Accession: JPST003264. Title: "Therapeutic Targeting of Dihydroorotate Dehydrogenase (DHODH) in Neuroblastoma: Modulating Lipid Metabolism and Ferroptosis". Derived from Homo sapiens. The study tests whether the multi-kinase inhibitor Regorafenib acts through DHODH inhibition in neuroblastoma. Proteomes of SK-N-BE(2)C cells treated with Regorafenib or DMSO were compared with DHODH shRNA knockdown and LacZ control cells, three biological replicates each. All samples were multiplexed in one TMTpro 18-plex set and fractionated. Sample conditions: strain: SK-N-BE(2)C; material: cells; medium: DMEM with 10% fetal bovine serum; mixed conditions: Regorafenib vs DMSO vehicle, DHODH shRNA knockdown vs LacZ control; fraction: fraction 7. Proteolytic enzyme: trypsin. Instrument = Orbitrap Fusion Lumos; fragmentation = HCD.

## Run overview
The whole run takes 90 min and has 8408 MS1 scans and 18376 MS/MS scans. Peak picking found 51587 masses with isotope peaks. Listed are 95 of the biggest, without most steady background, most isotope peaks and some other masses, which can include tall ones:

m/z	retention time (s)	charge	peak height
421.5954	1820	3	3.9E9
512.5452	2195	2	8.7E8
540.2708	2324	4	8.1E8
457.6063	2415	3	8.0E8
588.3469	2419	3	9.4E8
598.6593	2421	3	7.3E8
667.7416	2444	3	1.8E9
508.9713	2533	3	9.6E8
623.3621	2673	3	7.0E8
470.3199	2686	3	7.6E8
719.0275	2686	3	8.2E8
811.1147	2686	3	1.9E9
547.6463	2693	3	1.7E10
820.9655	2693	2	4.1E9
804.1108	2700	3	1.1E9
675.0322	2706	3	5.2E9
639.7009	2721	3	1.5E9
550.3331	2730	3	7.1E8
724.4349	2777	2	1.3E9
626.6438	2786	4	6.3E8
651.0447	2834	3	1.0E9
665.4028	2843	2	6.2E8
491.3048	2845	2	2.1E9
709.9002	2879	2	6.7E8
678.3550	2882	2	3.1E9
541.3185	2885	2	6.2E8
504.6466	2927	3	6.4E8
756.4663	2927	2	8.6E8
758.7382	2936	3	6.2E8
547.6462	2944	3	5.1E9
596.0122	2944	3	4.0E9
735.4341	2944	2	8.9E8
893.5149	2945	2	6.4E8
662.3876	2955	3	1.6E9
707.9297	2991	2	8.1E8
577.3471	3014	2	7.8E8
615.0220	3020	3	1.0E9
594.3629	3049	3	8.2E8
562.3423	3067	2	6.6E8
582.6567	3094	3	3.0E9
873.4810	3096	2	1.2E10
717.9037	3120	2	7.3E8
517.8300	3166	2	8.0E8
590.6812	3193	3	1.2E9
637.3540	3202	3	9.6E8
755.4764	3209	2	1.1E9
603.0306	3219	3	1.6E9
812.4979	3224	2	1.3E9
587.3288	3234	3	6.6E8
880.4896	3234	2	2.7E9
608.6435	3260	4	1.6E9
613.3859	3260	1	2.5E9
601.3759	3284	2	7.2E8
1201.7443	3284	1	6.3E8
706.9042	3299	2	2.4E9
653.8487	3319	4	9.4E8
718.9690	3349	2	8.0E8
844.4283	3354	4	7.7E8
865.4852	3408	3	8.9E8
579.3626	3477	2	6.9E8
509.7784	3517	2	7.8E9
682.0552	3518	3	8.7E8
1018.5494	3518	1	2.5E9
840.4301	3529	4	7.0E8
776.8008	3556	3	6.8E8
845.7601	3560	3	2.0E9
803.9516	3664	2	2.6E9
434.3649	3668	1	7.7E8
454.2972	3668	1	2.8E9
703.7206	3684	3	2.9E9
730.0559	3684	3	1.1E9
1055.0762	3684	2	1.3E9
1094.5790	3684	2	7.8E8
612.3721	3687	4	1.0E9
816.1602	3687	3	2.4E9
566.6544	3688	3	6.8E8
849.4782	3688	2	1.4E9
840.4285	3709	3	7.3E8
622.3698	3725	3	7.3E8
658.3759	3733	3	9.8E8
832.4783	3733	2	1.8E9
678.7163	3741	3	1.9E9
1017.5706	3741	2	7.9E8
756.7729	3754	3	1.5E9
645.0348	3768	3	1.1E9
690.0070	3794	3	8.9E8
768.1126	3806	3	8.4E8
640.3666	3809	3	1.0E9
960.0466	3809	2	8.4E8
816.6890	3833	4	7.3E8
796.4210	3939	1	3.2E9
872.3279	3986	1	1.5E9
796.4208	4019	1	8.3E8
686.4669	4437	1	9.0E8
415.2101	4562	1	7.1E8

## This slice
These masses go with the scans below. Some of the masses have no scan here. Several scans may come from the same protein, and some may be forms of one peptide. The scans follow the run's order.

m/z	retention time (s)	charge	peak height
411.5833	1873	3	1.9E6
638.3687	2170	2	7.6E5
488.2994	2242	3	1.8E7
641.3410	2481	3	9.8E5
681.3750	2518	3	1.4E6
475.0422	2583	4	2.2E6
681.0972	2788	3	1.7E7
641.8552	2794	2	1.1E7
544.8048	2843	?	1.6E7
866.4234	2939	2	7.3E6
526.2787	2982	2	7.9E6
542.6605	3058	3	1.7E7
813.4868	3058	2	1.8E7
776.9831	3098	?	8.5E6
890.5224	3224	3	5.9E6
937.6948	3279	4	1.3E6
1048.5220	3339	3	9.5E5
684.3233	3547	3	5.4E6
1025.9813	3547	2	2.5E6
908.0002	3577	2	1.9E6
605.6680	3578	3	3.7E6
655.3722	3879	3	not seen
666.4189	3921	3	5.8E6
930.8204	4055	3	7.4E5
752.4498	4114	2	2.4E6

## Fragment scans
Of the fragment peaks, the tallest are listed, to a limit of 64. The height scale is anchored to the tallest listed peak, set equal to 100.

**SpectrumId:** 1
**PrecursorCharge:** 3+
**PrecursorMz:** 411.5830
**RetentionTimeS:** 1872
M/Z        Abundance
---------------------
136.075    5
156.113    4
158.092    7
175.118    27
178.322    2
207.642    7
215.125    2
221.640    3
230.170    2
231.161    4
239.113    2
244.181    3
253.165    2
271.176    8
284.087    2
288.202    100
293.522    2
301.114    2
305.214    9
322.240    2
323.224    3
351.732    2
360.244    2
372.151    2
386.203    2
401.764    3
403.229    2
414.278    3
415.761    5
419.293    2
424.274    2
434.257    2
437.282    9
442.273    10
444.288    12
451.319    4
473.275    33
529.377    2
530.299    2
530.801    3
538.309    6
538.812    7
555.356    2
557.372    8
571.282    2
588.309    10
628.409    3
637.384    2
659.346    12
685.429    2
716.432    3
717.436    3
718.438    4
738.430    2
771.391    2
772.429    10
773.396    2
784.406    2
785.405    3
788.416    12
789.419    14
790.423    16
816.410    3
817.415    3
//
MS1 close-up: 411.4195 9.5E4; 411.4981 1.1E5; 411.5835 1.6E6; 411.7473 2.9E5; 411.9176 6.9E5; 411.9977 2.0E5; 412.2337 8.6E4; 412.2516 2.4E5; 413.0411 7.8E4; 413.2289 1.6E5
Matches: {"(tmtpro)-RIAGQDLR": "99%"}
Fragment assignments: 158.092 is y1-NH3+, 175.118 is y1+, 231.161 is b1++, 271.176 is y2-NH3+, 288.202 is y2+, 301.114 is int GQD, 305.214 is tag ion, 323.224 is b3++, 351.732 is b4++, 372.151 is int AGQD, 386.203 is y3-NH3+, 403.229 is y3+, 415.761 is b5++, 473.275 is b6++, 557.372 is b2-NH3+, 571.282 is y5-NH3+, 588.309 is y5+, 628.409 is b3-NH3+, 659.346 is y6+, 685.429 is b4-NH3+, 772.429 is y7+

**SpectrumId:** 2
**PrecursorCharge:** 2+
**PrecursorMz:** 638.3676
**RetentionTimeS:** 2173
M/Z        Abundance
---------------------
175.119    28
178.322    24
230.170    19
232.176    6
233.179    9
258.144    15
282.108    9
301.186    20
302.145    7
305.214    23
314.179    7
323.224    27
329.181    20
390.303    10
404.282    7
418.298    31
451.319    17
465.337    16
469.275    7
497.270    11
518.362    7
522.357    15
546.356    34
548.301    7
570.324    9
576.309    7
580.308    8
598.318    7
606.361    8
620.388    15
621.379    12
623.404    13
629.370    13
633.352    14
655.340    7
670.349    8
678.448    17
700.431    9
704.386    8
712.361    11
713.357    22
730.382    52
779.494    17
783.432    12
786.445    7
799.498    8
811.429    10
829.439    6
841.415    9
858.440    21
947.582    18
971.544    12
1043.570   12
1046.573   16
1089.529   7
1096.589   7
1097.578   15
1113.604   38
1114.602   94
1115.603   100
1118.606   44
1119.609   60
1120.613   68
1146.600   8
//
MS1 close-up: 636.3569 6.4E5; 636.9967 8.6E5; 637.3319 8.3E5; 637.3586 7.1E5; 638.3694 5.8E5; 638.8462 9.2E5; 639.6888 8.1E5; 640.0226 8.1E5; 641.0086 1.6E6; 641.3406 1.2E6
Matches: {"(tmtpro)-LQPGVGTSGR": "98%"}
Fragment assignments: 175.119 is y1+, 258.144 is int VGT, 302.145 is y3-NH3+, 305.214 is tag ion, 390.303 is a1+, 418.298 is b1+, 518.362 is a2+, 546.356 is b2+, 576.309 is y6+, 629.370 is precursor-H2O++, 700.431 is b4+, 713.357 is y8-NH3+, 730.382 is y8+, 799.498 is b5+, 841.415 is y9-NH3+, 858.440 is y9+

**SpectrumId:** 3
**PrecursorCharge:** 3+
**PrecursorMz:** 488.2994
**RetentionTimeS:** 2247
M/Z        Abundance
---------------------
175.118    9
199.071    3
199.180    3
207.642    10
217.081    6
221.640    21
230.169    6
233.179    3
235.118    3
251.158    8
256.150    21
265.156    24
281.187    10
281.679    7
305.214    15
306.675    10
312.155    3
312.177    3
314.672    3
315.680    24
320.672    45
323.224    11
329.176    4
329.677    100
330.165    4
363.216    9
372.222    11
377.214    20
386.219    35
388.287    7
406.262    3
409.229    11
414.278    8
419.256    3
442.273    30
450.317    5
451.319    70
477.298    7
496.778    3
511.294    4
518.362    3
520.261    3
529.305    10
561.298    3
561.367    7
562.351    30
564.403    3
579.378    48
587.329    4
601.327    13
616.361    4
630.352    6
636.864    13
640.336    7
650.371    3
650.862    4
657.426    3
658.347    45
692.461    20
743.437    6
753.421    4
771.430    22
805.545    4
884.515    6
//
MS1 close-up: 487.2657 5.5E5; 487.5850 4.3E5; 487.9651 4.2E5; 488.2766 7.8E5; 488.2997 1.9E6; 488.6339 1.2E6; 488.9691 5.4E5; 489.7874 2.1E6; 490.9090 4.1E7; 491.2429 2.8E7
Matches: {"(tmtpro)-HSELLQK(tmtpro)": "99%"}
Fragment assignments: 199.071 is int SE-H2O, 217.081 is int SE, 221.640 is b1++, 256.150 is b2-H2O++, 265.156 is b2++, 281.679 is y2-NH3++, 305.214 is tag ion, 312.155 is int SEL-H2O, 320.672 is b3-H2O++, 329.677 is b3++, 330.165 is int SEL, 377.214 is b4-H2O++, 386.219 is b4++, 414.278 is a1+, 442.273 is b1+, 451.319 is y1+, 511.294 is b2-H2O+, 529.305 is b2+, 561.367 is y2-H2O+, 562.351 is y2-NH3+, 579.378 is y2+, 630.352 is a3+, 640.336 is b3-H2O+, 658.347 is b3+, 692.461 is y3+, 743.437 is a4+, 753.421 is b4-H2O+, 771.430 is b4+, 805.545 is y4+, 884.515 is b5+

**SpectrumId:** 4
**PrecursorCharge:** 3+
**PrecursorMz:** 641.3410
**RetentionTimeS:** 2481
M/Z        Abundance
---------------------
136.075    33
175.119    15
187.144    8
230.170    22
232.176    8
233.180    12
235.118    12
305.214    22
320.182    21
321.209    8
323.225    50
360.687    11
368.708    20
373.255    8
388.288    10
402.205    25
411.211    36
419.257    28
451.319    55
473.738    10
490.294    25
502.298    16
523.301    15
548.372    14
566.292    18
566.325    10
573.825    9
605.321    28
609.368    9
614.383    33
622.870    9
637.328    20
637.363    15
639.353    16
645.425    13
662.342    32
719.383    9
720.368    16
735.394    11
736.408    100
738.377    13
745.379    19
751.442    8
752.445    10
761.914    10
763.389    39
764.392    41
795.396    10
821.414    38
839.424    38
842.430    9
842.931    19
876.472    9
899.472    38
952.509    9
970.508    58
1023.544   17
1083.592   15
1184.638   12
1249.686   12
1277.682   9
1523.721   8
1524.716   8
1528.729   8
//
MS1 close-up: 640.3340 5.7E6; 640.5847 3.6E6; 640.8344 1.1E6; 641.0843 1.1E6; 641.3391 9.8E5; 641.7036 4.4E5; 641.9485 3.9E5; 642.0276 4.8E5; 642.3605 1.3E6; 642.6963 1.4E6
Matches: {"(tmtpro)-TC(cam)ATTIAYPHEVVR": "99%"}
Fragment assignments: 136.075 is imm. Y, 175.119 is y1+, 235.118 is int PH, 305.214 is tag ion, 320.182 is y5++, 368.708 is y6++, 373.255 is y3+, 502.298 is y4+, 566.292 is b2+, 637.328 is b3+, 639.353 is y5+, 719.383 is y6-NH3+, 720.368 is b4-H2O+, 736.408 is y6+, 738.377 is b4+, 821.414 is b5-H2O+, 839.424 is b5+, 899.472 is y7+, 952.509 is b6+, 970.508 is y8+, 1023.544 is b7+, 1083.592 is y9+, 1184.638 is y10+

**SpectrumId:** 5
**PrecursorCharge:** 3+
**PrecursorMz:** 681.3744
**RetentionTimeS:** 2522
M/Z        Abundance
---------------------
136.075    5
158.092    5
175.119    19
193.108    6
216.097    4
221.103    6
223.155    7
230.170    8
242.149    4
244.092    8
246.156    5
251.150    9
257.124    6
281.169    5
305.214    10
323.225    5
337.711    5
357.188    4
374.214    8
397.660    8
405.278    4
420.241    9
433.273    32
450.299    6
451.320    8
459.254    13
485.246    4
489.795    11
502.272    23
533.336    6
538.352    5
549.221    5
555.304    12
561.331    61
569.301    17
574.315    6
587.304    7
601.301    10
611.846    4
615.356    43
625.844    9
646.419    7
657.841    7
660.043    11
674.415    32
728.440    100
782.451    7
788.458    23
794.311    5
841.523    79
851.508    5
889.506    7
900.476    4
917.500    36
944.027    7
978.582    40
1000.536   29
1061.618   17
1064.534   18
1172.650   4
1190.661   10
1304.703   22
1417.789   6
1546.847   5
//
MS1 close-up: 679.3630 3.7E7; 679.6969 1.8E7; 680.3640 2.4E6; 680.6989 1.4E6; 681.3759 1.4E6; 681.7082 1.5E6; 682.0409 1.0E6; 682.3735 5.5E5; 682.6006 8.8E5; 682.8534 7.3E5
Matches: {"(tmtpro)-QQINEM(ox)HLLIQQAR": "99%"}
Fragment assignments: 158.092 is y1-NH3+, 175.119 is y1+, 216.097 is int NE-CO, 223.155 is int HL-CO, 242.149 is int QI, 244.092 is int NE, 246.156 is y2+, 251.150 is int HL, 257.124 is int QQ, 305.214 is tag ion, 357.188 is y3-NH3+, 374.214 is y3+, 405.278 is a1+, 433.273 is b1+, 485.246 is y4-NH3+, 489.795 is y8++, 502.272 is y4+, 533.336 is a2+, 561.331 is b2+, 601.301 is b7++, 615.356 is y5+, 646.419 is a3+, 657.841 is b8++, 660.043 is precursor-CH4SO+++, 674.415 is b3+, 728.440 is y6+, 788.458 is b4+, 841.523 is y7+, 889.506 is a5+, 900.476 is b5-NH3+, 917.500 is b5+, 978.582 is y8+, 1000.536 is b6-CH4SO+, 1061.618 is y9-CH4SO+, 1064.534 is b6+, 1190.661 is y10-CH4SO+, 1304.703 is y11-CH4SO+, 1417.789 is y12-CH4SO+

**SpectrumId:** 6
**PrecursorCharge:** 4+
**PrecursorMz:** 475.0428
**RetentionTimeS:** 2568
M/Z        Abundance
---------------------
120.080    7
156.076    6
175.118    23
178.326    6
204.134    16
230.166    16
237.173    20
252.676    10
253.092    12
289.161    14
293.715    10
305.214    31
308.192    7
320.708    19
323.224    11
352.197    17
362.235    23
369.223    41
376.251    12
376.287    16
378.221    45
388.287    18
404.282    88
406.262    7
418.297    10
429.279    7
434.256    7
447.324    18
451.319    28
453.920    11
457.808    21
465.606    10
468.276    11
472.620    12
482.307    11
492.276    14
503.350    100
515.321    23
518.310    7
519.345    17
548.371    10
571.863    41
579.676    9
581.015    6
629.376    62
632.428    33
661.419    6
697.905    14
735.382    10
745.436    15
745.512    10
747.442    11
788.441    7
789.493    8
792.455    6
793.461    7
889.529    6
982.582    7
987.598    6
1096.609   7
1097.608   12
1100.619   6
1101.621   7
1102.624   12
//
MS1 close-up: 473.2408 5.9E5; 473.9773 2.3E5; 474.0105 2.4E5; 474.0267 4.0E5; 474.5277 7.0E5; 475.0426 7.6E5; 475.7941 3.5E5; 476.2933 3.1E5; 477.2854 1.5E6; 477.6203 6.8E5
Matches: {"(tmtpro)-VVHDLDK(tmtpro)LPPR": "99%"}
Fragment assignments: 175.118 is y1+, 253.092 is int HD, 305.214 is tag ion, 320.708 is b3++, 352.197 is y3-NH3+, 369.223 is y3+, 376.287 is a1+, 378.221 is b4++, 404.282 is b1+, 457.808 is y5++, 465.606 is y9+++, 472.620 is b7+++, 482.307 is y4+, 492.276 is b6++, 503.350 is b2+, 515.321 is y6++, 571.863 is y7++, 629.376 is y8++, 661.419 is int LDK(tmtpro), 697.905 is y9++, 747.442 is y10++

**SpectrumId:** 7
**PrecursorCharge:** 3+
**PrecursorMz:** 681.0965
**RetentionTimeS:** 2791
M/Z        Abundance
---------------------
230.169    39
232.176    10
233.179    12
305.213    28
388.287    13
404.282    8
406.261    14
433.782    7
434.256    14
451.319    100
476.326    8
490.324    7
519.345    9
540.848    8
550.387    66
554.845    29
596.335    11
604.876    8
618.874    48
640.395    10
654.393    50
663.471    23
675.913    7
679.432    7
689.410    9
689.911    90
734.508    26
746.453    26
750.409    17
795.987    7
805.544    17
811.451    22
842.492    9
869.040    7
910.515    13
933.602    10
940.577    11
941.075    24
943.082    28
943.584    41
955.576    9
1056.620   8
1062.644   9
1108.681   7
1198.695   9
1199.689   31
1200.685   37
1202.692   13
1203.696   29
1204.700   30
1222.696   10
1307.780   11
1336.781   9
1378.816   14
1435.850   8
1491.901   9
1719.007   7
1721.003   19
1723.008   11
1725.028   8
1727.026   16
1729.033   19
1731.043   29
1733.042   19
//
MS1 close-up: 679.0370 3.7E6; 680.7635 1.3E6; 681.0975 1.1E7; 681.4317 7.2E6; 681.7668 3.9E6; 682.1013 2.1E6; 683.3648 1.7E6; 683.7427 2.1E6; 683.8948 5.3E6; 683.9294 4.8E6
Matches: {"(tmtpro)-EK(tmtpro)LEQAAIVK(tmtpro)": "99%"}
Fragment assignments: 305.213 is tag ion, 406.261 is a1+, 433.782 is b2++, 434.256 is b1+, 451.319 is y1+, 490.324 is b3++, 550.387 is y2+, 554.845 is b4++, 618.874 is b5++, 654.393 is b6++, 663.471 is y3+, 689.911 is b7++, 734.508 is y4+, 746.453 is b8++, 795.987 is b9++, 805.544 is y5+, 933.602 is y6+, 1062.644 is y7+, 1108.681 is b4+, 1307.780 is b6+, 1378.816 is b7+, 1491.901 is b8+

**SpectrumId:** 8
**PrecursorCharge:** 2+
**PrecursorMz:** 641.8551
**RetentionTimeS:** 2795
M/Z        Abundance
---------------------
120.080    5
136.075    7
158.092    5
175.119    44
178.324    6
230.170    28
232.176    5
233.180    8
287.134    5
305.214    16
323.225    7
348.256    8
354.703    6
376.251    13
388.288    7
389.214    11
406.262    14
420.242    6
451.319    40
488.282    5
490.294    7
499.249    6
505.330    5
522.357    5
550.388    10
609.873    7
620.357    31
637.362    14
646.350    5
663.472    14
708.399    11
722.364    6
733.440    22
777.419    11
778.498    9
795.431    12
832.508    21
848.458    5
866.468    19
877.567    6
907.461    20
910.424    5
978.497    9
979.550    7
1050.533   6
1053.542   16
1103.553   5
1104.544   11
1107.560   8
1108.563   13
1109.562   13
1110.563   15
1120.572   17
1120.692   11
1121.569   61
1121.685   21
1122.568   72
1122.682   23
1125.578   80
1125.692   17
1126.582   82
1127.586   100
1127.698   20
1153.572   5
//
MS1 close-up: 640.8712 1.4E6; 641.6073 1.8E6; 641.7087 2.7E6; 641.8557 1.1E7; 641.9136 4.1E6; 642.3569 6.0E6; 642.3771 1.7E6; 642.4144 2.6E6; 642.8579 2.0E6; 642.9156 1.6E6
Matches: {"(tmtpro)-AGGFASALER": "99%"}
Fragment assignments: 120.080 is imm. F, 158.092 is y1-NH3+, 175.119 is y1+, 287.134 is y2-NH3+, 305.214 is tag ion, 348.256 is a1+, 376.251 is b1+, 488.282 is y4+, 490.294 is b3+, 637.362 is b4+, 646.350 is y6+, 708.399 is b5+, 777.419 is b6-H2O+, 795.431 is b6+, 848.458 is b7-H2O+, 866.468 is b7+, 907.461 is y9+, 979.550 is b8+

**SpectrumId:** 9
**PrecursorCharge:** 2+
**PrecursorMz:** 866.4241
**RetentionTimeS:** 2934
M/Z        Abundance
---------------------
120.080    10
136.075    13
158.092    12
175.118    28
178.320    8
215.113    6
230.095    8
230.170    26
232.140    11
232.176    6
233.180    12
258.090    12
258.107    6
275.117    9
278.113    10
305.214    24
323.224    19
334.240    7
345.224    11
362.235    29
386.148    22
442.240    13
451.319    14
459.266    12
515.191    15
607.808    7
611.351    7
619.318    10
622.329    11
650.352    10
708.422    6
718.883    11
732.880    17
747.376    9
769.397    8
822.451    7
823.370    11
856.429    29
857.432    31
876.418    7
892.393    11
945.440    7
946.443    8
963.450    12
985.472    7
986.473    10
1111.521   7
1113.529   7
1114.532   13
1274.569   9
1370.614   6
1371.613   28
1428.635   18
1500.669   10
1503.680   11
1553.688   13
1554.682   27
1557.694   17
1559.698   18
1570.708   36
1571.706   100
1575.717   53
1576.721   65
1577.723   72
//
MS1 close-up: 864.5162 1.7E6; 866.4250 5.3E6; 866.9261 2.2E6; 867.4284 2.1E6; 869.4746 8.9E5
Matches: {"(tmtpro)-GPC(cam)QESFYNLGR": "99%"}
Fragment assignments: 120.080 is imm. F, 136.075 is imm. Y, 158.092 is y1-NH3+, 175.118 is y1+, 215.113 is y2-NH3+, 232.140 is y2+, 305.214 is tag ion, 334.240 is a1+, 345.224 is y3+, 362.235 is b1+, 386.148 is int PC(cam)Q, 442.240 is y4-NH3+, 459.266 is y4+, 515.191 is int PC(cam)QE, 619.318 is b3+, 622.329 is y5+, 747.376 is b4+, 769.397 is y6+, 856.429 is y7+, 857.432 is y7+ 13C, 876.418 is b5+, 945.440 is b6-H2O+, 946.443 is b6-H2O+ 13C, 963.450 is b6+, 985.472 is y8+, 1113.529 is y9+, 1370.614 is y11+

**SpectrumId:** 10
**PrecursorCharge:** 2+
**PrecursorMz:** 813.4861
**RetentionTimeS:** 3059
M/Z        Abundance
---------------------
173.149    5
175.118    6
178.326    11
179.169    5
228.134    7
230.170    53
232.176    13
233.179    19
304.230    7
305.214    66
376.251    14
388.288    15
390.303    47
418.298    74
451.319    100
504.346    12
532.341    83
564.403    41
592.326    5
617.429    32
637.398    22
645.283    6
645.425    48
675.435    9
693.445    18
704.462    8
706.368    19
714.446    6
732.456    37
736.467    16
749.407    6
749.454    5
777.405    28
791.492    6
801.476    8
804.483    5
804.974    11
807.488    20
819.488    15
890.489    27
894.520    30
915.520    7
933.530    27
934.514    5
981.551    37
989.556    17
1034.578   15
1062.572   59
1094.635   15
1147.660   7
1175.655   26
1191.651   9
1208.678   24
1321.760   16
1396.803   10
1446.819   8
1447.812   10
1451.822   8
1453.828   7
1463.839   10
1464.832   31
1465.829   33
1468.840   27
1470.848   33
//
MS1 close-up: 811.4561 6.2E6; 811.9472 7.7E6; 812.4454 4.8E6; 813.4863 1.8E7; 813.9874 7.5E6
Matches: {"(tmtpro)-LNLSSNELK(tmtpro)": "99%"}
Fragment assignments: 228.134 is int NL, 305.214 is tag ion, 390.303 is a1+, 418.298 is b1+, 451.319 is y1+, 504.346 is a2+, 532.341 is b2+, 564.403 is y2+, 617.429 is a3+, 645.425 is b3+, 675.435 is y3-H2O+, 693.445 is y3+, 704.462 is a4+, 714.446 is b4-H2O+, 732.456 is b4+, 791.492 is a5+, 801.476 is b5-H2O+, 804.483 is precursor-H2O++, 804.974 is precursor-NH3++, 807.488 is y4+, 819.488 is b5+, 894.520 is y5+, 915.520 is b6-H2O+, 933.530 is b6+, 981.551 is y6+, 1034.578 is a7+, 1062.572 is b7+, 1094.635 is y7+, 1147.660 is a8+, 1175.655 is b8+, 1191.651 is y8-NH3+, 1208.678 is y8+
Further peaks fit a co-eluting peptide: (tmtpro)-ASENAIVWK(tmtpro), charge 2, m/z 813.48; its peaks: 592.326 is b3+, 637.398 is y2+, 706.368 is b4+, 736.467 is y3+, 777.405 is b5+, 890.489 is b6+, 989.556 is b7+

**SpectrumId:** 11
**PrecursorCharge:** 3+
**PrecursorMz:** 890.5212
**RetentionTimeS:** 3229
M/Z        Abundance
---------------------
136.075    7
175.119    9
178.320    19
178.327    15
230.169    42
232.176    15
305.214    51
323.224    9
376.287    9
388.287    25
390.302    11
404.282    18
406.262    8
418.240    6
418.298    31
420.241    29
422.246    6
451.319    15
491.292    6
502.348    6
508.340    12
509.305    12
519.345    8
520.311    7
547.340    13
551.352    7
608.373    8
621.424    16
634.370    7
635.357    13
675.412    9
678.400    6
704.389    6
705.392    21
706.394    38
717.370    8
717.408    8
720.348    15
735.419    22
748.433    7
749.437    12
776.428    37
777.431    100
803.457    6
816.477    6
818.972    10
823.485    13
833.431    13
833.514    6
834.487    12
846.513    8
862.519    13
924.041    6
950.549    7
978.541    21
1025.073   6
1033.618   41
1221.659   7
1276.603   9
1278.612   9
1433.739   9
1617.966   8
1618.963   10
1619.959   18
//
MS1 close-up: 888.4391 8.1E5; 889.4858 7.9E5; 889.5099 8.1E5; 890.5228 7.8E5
Matches: {"(tmtpro)-LESTVGSPEK(tmtpro)PLSDLGK(tmtpro)": "99%"}
Fragment assignments: 305.214 is tag ion, 390.302 is a1+, 418.298 is b1+, 451.319 is y1+, 508.340 is y2+, 519.345 is a2+, 547.340 is b2+, 621.424 is y3+, 634.370 is b3+, 717.408 is b4-H2O+, 735.419 is b4+, 816.477 is b5-H2O+, 818.972 is b10++, 823.485 is y5+, 834.487 is b5+, 846.513 is y10++, 924.041 is b12++, 950.549 is a7+, 978.541 is b7+, 1025.073 is b14++, 1033.618 is y7+

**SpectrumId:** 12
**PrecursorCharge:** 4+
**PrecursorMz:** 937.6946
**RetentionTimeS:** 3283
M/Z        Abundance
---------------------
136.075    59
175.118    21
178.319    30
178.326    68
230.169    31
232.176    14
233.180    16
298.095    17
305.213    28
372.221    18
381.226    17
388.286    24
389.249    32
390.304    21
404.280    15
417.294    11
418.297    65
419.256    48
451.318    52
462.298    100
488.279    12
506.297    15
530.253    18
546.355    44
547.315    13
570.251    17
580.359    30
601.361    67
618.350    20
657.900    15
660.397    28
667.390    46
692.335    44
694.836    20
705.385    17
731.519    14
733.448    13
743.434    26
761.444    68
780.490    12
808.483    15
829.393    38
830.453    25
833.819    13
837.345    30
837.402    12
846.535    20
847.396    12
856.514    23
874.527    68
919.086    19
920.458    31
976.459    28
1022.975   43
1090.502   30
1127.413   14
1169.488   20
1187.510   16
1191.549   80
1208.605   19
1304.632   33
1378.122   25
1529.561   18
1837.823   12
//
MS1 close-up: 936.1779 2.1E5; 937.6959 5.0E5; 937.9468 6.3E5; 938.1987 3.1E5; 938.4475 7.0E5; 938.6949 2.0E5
Matches: {"(tmtpro)-IQNTLHC(cam)C(cam)GVTDYRDWTDTNYYSEK(tmtpro)": "99%"}
Fragment assignments: 136.075 is imm. Y, 305.213 is tag ion, 390.304 is a1+, 418.297 is b1+, 451.318 is y1+, 506.297 is b6++, 546.355 is b2+, 580.359 is y2+, 660.397 is b3+, 667.390 is y3+, 694.836 is b9++, 733.448 is a4+, 743.434 is b4-H2O+, 761.444 is b4+, 830.453 is y4+, 846.535 is a5+, 847.396 is b18+++, 856.514 is b5-H2O+, 874.527 is b5+, 919.086 is b20+++, 1022.975 is y13++, 1208.605 is y7+, 1378.122 is b20++

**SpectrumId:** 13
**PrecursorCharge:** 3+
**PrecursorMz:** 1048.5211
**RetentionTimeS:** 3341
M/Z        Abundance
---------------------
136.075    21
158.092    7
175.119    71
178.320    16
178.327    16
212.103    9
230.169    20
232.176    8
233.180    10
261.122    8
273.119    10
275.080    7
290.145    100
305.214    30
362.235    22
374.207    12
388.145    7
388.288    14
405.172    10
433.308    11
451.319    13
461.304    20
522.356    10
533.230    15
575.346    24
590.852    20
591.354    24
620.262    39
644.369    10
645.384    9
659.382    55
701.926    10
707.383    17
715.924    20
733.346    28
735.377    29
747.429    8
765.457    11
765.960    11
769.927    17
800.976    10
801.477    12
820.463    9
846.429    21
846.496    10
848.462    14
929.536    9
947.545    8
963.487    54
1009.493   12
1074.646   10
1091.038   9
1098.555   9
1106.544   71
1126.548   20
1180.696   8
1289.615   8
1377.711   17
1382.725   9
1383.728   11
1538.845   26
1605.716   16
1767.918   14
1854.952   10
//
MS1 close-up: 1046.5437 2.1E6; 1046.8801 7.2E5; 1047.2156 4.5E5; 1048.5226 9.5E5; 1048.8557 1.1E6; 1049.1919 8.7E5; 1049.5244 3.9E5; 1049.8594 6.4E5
Matches: {"(tmtpro)-GVNC(cam)IDYYSGGDK(tmtpro)PYLISGADDR": "99%"}
Fragment assignments: 136.075 is imm. Y, 158.092 is y1-NH3+, 175.119 is y1+, 261.122 is int PY, 273.119 is y2-NH3+, 275.080 is int NC(cam), 290.145 is y2+, 305.214 is tag ion, 362.235 is b1+, 374.207 is int PYL, 388.145 is y3-NH3+, 405.172 is y3+, 433.308 is a2+, 461.304 is b2+, 533.230 is y5+, 575.346 is b3+, 620.262 is y6+, 645.384 is int DK(tmtpro)P, 707.383 is a4+, 733.346 is y7+, 735.377 is b4+, 769.927 is y11++, 820.463 is a5+, 846.429 is y8+, 848.462 is b5+, 963.487 is b6+, 1009.493 is y9+, 1091.038 is y17++, 1098.555 is a7+, 1106.544 is y10+, 1126.548 is b7+, 1289.615 is b8+, 1538.845 is y11+, 1605.716 is b12+, 1767.918 is y14+, 1854.952 is y15+

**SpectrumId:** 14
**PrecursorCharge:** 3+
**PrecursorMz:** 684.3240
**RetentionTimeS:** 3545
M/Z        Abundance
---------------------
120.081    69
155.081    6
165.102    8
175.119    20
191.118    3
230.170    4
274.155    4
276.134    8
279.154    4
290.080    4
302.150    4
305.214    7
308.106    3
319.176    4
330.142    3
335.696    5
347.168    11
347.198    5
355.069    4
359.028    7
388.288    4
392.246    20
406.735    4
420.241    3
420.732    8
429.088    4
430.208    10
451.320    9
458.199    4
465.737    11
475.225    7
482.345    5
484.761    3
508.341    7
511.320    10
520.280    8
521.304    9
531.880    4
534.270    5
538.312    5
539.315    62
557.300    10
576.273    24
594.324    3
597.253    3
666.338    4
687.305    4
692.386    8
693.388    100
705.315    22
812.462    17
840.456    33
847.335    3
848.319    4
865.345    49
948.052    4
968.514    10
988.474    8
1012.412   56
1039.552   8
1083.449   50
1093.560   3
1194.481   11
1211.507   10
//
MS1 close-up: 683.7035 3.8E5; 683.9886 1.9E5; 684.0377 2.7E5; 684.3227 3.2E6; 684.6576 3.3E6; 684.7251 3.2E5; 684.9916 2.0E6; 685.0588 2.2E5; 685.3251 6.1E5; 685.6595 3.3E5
Matches: {"(tmtpro)-SFPGFQAFC(cam)ETQGDR": "99%"}
Fragment assignments: 120.081 is imm. F, 155.081 is int PG, 175.119 is y1+, 276.134 is int FQ, 290.080 is int C(cam)E, 302.150 is int FPG, 305.214 is tag ion, 308.106 is int FC(cam), 330.142 is y3-NH3+, 347.168 is y3+, 392.246 is b1+, 430.208 is int PGFQ, 458.199 is y4-NH3+, 475.225 is y4+, 511.320 is a2+, 521.304 is b2-H2O+, 539.315 is b2+, 576.273 is y5+, 597.253 is y10-H2O++, 687.305 is y6-H2O+, 693.388 is b4+, 705.315 is y6+, 812.462 is a5+, 840.456 is b5+, 847.335 is y7-H2O+, 848.319 is y7-NH3+, 865.345 is y7+, 968.514 is b6+, 1012.412 is y8+, 1039.552 is b7+, 1083.449 is y9+, 1194.481 is y10-NH3+, 1211.507 is y10+

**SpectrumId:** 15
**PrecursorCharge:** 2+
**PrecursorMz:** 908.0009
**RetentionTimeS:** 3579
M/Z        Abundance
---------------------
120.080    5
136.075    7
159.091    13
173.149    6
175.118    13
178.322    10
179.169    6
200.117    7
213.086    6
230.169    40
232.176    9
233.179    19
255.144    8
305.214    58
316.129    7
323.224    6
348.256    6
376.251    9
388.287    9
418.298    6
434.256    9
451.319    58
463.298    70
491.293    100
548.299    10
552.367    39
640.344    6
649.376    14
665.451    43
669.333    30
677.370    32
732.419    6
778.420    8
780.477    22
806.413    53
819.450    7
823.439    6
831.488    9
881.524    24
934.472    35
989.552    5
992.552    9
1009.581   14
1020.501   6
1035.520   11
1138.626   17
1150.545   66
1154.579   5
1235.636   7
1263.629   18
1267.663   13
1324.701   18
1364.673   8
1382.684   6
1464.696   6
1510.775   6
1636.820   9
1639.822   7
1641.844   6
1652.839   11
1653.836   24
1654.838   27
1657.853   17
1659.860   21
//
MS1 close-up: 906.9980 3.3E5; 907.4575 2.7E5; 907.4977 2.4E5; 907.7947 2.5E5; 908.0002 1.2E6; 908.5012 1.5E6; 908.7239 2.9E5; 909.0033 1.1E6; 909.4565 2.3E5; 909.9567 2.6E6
Matches: {"(tmtpro)-WWEQTDLTK(tmtpro)": "99%"}
Fragment assignments: 159.091 is imm. W, 305.214 is tag ion, 316.129 is int WE, 451.319 is y1+, 463.298 is a1+, 491.293 is b1+, 552.367 is y2+, 649.376 is a2+, 665.451 is y3+, 677.370 is b2+, 778.420 is a3+, 780.477 is y4+, 806.413 is b3+, 881.524 is y5+, 934.472 is b4+, 992.552 is y6-NH3+, 1009.581 is y6+, 1035.520 is b5+, 1138.626 is y7+, 1150.545 is b6+, 1235.636 is a7+, 1263.629 is b7+, 1324.701 is y8+, 1364.673 is b8+

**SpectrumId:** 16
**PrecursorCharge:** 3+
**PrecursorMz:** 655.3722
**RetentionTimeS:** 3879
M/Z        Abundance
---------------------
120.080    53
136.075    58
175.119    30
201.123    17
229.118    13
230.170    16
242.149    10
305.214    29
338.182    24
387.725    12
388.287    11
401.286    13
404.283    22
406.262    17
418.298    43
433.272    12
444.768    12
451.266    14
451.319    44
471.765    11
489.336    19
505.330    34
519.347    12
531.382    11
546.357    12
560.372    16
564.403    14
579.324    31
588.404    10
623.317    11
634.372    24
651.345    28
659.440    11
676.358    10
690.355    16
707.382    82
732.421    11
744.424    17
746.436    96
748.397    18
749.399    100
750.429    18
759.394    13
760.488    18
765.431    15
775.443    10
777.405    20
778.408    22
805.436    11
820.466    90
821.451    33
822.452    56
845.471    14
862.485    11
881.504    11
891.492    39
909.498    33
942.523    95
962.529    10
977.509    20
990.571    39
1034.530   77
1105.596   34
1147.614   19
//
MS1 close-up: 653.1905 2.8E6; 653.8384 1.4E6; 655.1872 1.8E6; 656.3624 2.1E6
Matches: {"(tmtpro)-IAAADYIPTVEDILR": "99%"}
Fragment assignments: 136.075 is imm. Y, 175.119 is y1+, 305.214 is tag ion, 401.286 is y3+, 418.298 is b1+, 471.765 is y8++, 489.336 is b2+, 560.372 is b3+, 744.424 is y6+, 746.436 is b5+, 845.471 is y7+, 881.504 is a6+, 891.492 is b6-H2O+, 909.498 is b6+, 942.523 is y8+

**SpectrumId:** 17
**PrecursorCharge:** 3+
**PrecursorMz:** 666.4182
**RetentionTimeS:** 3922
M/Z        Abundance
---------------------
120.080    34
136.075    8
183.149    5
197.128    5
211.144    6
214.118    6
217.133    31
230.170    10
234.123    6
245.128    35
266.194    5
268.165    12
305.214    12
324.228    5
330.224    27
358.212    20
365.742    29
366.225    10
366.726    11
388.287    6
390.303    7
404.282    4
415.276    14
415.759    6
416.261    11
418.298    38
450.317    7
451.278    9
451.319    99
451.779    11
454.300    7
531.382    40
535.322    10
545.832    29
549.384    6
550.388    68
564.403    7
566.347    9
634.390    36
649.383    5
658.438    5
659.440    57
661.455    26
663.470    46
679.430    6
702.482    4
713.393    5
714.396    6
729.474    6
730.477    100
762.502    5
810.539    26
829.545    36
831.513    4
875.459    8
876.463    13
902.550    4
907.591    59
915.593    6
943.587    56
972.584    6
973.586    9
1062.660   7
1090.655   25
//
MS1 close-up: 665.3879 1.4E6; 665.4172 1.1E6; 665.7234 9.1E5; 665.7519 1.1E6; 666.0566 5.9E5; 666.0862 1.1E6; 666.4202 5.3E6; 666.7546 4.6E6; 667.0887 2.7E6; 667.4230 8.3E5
Matches: {"(tmtpro)-ILQAVNFPFLVK(tmtpro)": "99%"}
Fragment assignments: 120.080 is imm. F, 214.118 is int VN, 217.133 is int FP-CO, 245.128 is int FP, 305.214 is tag ion, 358.212 is int PFL, 390.303 is a1+, 418.298 is b1+, 451.319 is y1+, 454.300 is y5++, 531.382 is b2+, 550.388 is y2+, 634.390 is y8++, 659.440 is b3+, 663.470 is y3+, 702.482 is a4+, 730.477 is b4+, 810.539 is y4+, 829.545 is b5+, 907.591 is y5+, 915.593 is a6+, 943.587 is b6+, 1062.660 is a7+, 1090.655 is b7+

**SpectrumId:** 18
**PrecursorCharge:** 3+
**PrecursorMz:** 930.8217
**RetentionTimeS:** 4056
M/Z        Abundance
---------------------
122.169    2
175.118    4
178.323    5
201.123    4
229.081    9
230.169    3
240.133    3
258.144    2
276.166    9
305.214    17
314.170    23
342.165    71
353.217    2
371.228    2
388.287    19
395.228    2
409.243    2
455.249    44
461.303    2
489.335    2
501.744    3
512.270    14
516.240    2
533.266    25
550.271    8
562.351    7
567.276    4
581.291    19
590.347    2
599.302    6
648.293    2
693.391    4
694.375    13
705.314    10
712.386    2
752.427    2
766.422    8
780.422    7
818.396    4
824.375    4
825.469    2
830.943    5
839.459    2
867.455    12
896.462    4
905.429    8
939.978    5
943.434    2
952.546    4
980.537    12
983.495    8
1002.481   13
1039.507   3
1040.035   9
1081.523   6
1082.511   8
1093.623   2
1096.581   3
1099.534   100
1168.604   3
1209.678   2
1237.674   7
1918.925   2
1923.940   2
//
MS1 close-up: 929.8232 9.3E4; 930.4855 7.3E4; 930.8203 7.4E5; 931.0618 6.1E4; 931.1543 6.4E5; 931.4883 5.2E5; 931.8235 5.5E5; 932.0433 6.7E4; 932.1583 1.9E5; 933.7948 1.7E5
Matches: {"(ac)-ADLLGSILSSMEK(tmtpro)PPSLGDQETR": "99%"}
Fragment assignments: 175.118 is y1+, 201.123 is int SI, 229.081 is b2+, 240.133 is int LGS-H2O, 258.144 is int LGS, 276.166 is y2+, 305.214 is tag ion, 314.170 is a3+, 342.165 is b3+, 371.228 is int LLGS, 395.228 is int PPSL, 455.249 is b4+, 501.744 is y9++, 512.270 is b5+, 516.240 is y4-NH3+, 533.266 is y4+, 550.271 is y10++, 562.351 is int EK(tmtpro), 567.276 is int PPSLGD, 581.291 is b6-H2O+, 599.302 is b6+, 648.293 is y5+, 693.391 is int MEK(tmtpro), 694.375 is b7-H2O+, 705.314 is y6+, 712.386 is b7+, 766.422 is y11++, 780.422 is int SMEK(tmtpro), 818.396 is y7+, 825.469 is b8+, 830.943 is y12++, 896.462 is y13++, 905.429 is y8+, 939.978 is y14++, 983.495 is y15++, 1002.481 is y9+, 1040.035 is y16++, 1081.523 is y10-H2O+, 1082.511 is y10-NH3+, 1096.581 is y17++, 1099.534 is y10+, 1168.604 is y19++

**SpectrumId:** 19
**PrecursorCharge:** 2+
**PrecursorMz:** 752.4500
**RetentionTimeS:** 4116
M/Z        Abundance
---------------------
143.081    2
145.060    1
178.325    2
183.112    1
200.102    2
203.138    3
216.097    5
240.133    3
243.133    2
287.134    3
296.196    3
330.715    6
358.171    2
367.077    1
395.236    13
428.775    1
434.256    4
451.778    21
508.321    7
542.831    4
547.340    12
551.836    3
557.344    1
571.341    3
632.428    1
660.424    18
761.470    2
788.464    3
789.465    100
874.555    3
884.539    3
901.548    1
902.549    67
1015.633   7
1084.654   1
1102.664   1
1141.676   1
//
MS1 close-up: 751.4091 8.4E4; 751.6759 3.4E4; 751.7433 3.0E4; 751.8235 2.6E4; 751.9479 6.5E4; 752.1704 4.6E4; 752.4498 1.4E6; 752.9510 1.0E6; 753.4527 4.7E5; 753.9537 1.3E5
Matches: {"(tmtpro)-ELIEIISGAAAL": "99%"}
Fragment assignments: 143.081 is int AA, 145.060 is int SG, 200.102 is int GAA, 203.138 is y2+, 216.097 is int SGA, 243.133 is int IE, 287.134 is int SGAA, 434.256 is b1+, 547.340 is b2+, 632.428 is a3+, 660.424 is b3+, 761.470 is a4+, 789.465 is b4+, 874.555 is a5+, 884.539 is b5-H2O+, 902.549 is b5+, 1015.633 is b6+, 1084.654 is b7-H2O+, 1102.664 is b7+, 1141.676 is b8-H2O+

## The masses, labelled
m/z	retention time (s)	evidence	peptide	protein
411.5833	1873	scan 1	(tmtpro)-RIAGQDLR	LRRC40
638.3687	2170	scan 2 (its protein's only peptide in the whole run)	(tmtpro)-LQPGVGTSGR	LIX1L (rests on one peptide)
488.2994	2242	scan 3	(tmtpro)-HSELLQK(tmtpro)	MRPS28
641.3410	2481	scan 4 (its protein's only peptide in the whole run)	(tmtpro)-TC(cam)ATTIAYPHEVVR	SLC25A36 (rests on one peptide)
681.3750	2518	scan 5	(tmtpro)-QQINEM(ox)HLLIQQAR	EXOSC10
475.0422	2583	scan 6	(tmtpro)-VVHDLDK(tmtpro)LPPR	OXA1L
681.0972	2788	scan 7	(tmtpro)-EK(tmtpro)LEQAAIVK(tmtpro)	FKBP5
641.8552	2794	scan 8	(tmtpro)-AGGFASALER	MRPS28
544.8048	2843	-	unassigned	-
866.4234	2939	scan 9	(tmtpro)-GPC(cam)QESFYNLGR	GTF3C3
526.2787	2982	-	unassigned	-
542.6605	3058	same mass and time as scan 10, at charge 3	(tmtpro)-LNLSSNELK(tmtpro)	LRRC40
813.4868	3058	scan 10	(tmtpro)-LNLSSNELK(tmtpro)	LRRC40
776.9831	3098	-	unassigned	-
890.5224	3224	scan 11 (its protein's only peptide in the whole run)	(tmtpro)-LESTVGSPEK(tmtpro)PLSDLGK(tmtpro)	KAT8 (rests on one peptide)
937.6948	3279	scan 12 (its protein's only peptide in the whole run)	(tmtpro)-IQNTLHC(cam)C(cam)GVTDYRDWTDTNYYSEK(tmtpro)	TSPAN6 (rests on one peptide)
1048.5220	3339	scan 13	(tmtpro)-GVNC(cam)IDYYSGGDK(tmtpro)PYLISGADDR	COPB2
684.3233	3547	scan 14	(tmtpro)-SFPGFQAFC(cam)ETQGDR	EXOSC10
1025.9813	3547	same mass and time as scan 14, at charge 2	(tmtpro)-SFPGFQAFC(cam)ETQGDR	EXOSC10
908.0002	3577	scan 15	(tmtpro)-WWEQTDLTK(tmtpro)	LRRC40
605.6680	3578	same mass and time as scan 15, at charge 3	(tmtpro)-WWEQTDLTK(tmtpro)	LRRC40
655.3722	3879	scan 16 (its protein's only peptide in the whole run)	(tmtpro)-IAAADYIPTVEDILR	GNAZ (rests on one peptide)
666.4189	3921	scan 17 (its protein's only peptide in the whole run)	(tmtpro)-ILQAVNFPFLVK(tmtpro)	PRKACA (rests on one peptide)
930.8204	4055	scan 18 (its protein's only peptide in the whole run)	(ac)-ADLLGSILSSMEK(tmtpro)PPSLGDQETR	SPAG7 (rests on one peptide)
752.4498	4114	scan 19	(tmtpro)-ELIEIISGAAAL	ATP5F1C

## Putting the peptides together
- Scans 1, 10 and 15: 3 peptides of Leucine-rich repeat-containing protein 40 (LRRC40, Q9H9A6). These scans cover residues 6-13, 78-86 and 202-210 of its 602 residues.
- Scans 3 and 8: 2 peptides of Small ribosomal subunit protein bS1m (MRPS28, Q9Y2Q9). These scans cover residues 49-65 of its 187 residues.
- Scans 5 and 14: 2 peptides of Exosome complex component 10 (EXOSC10, Q01780). These scans cover residues 65-79 and 564-577 of its 885 residues.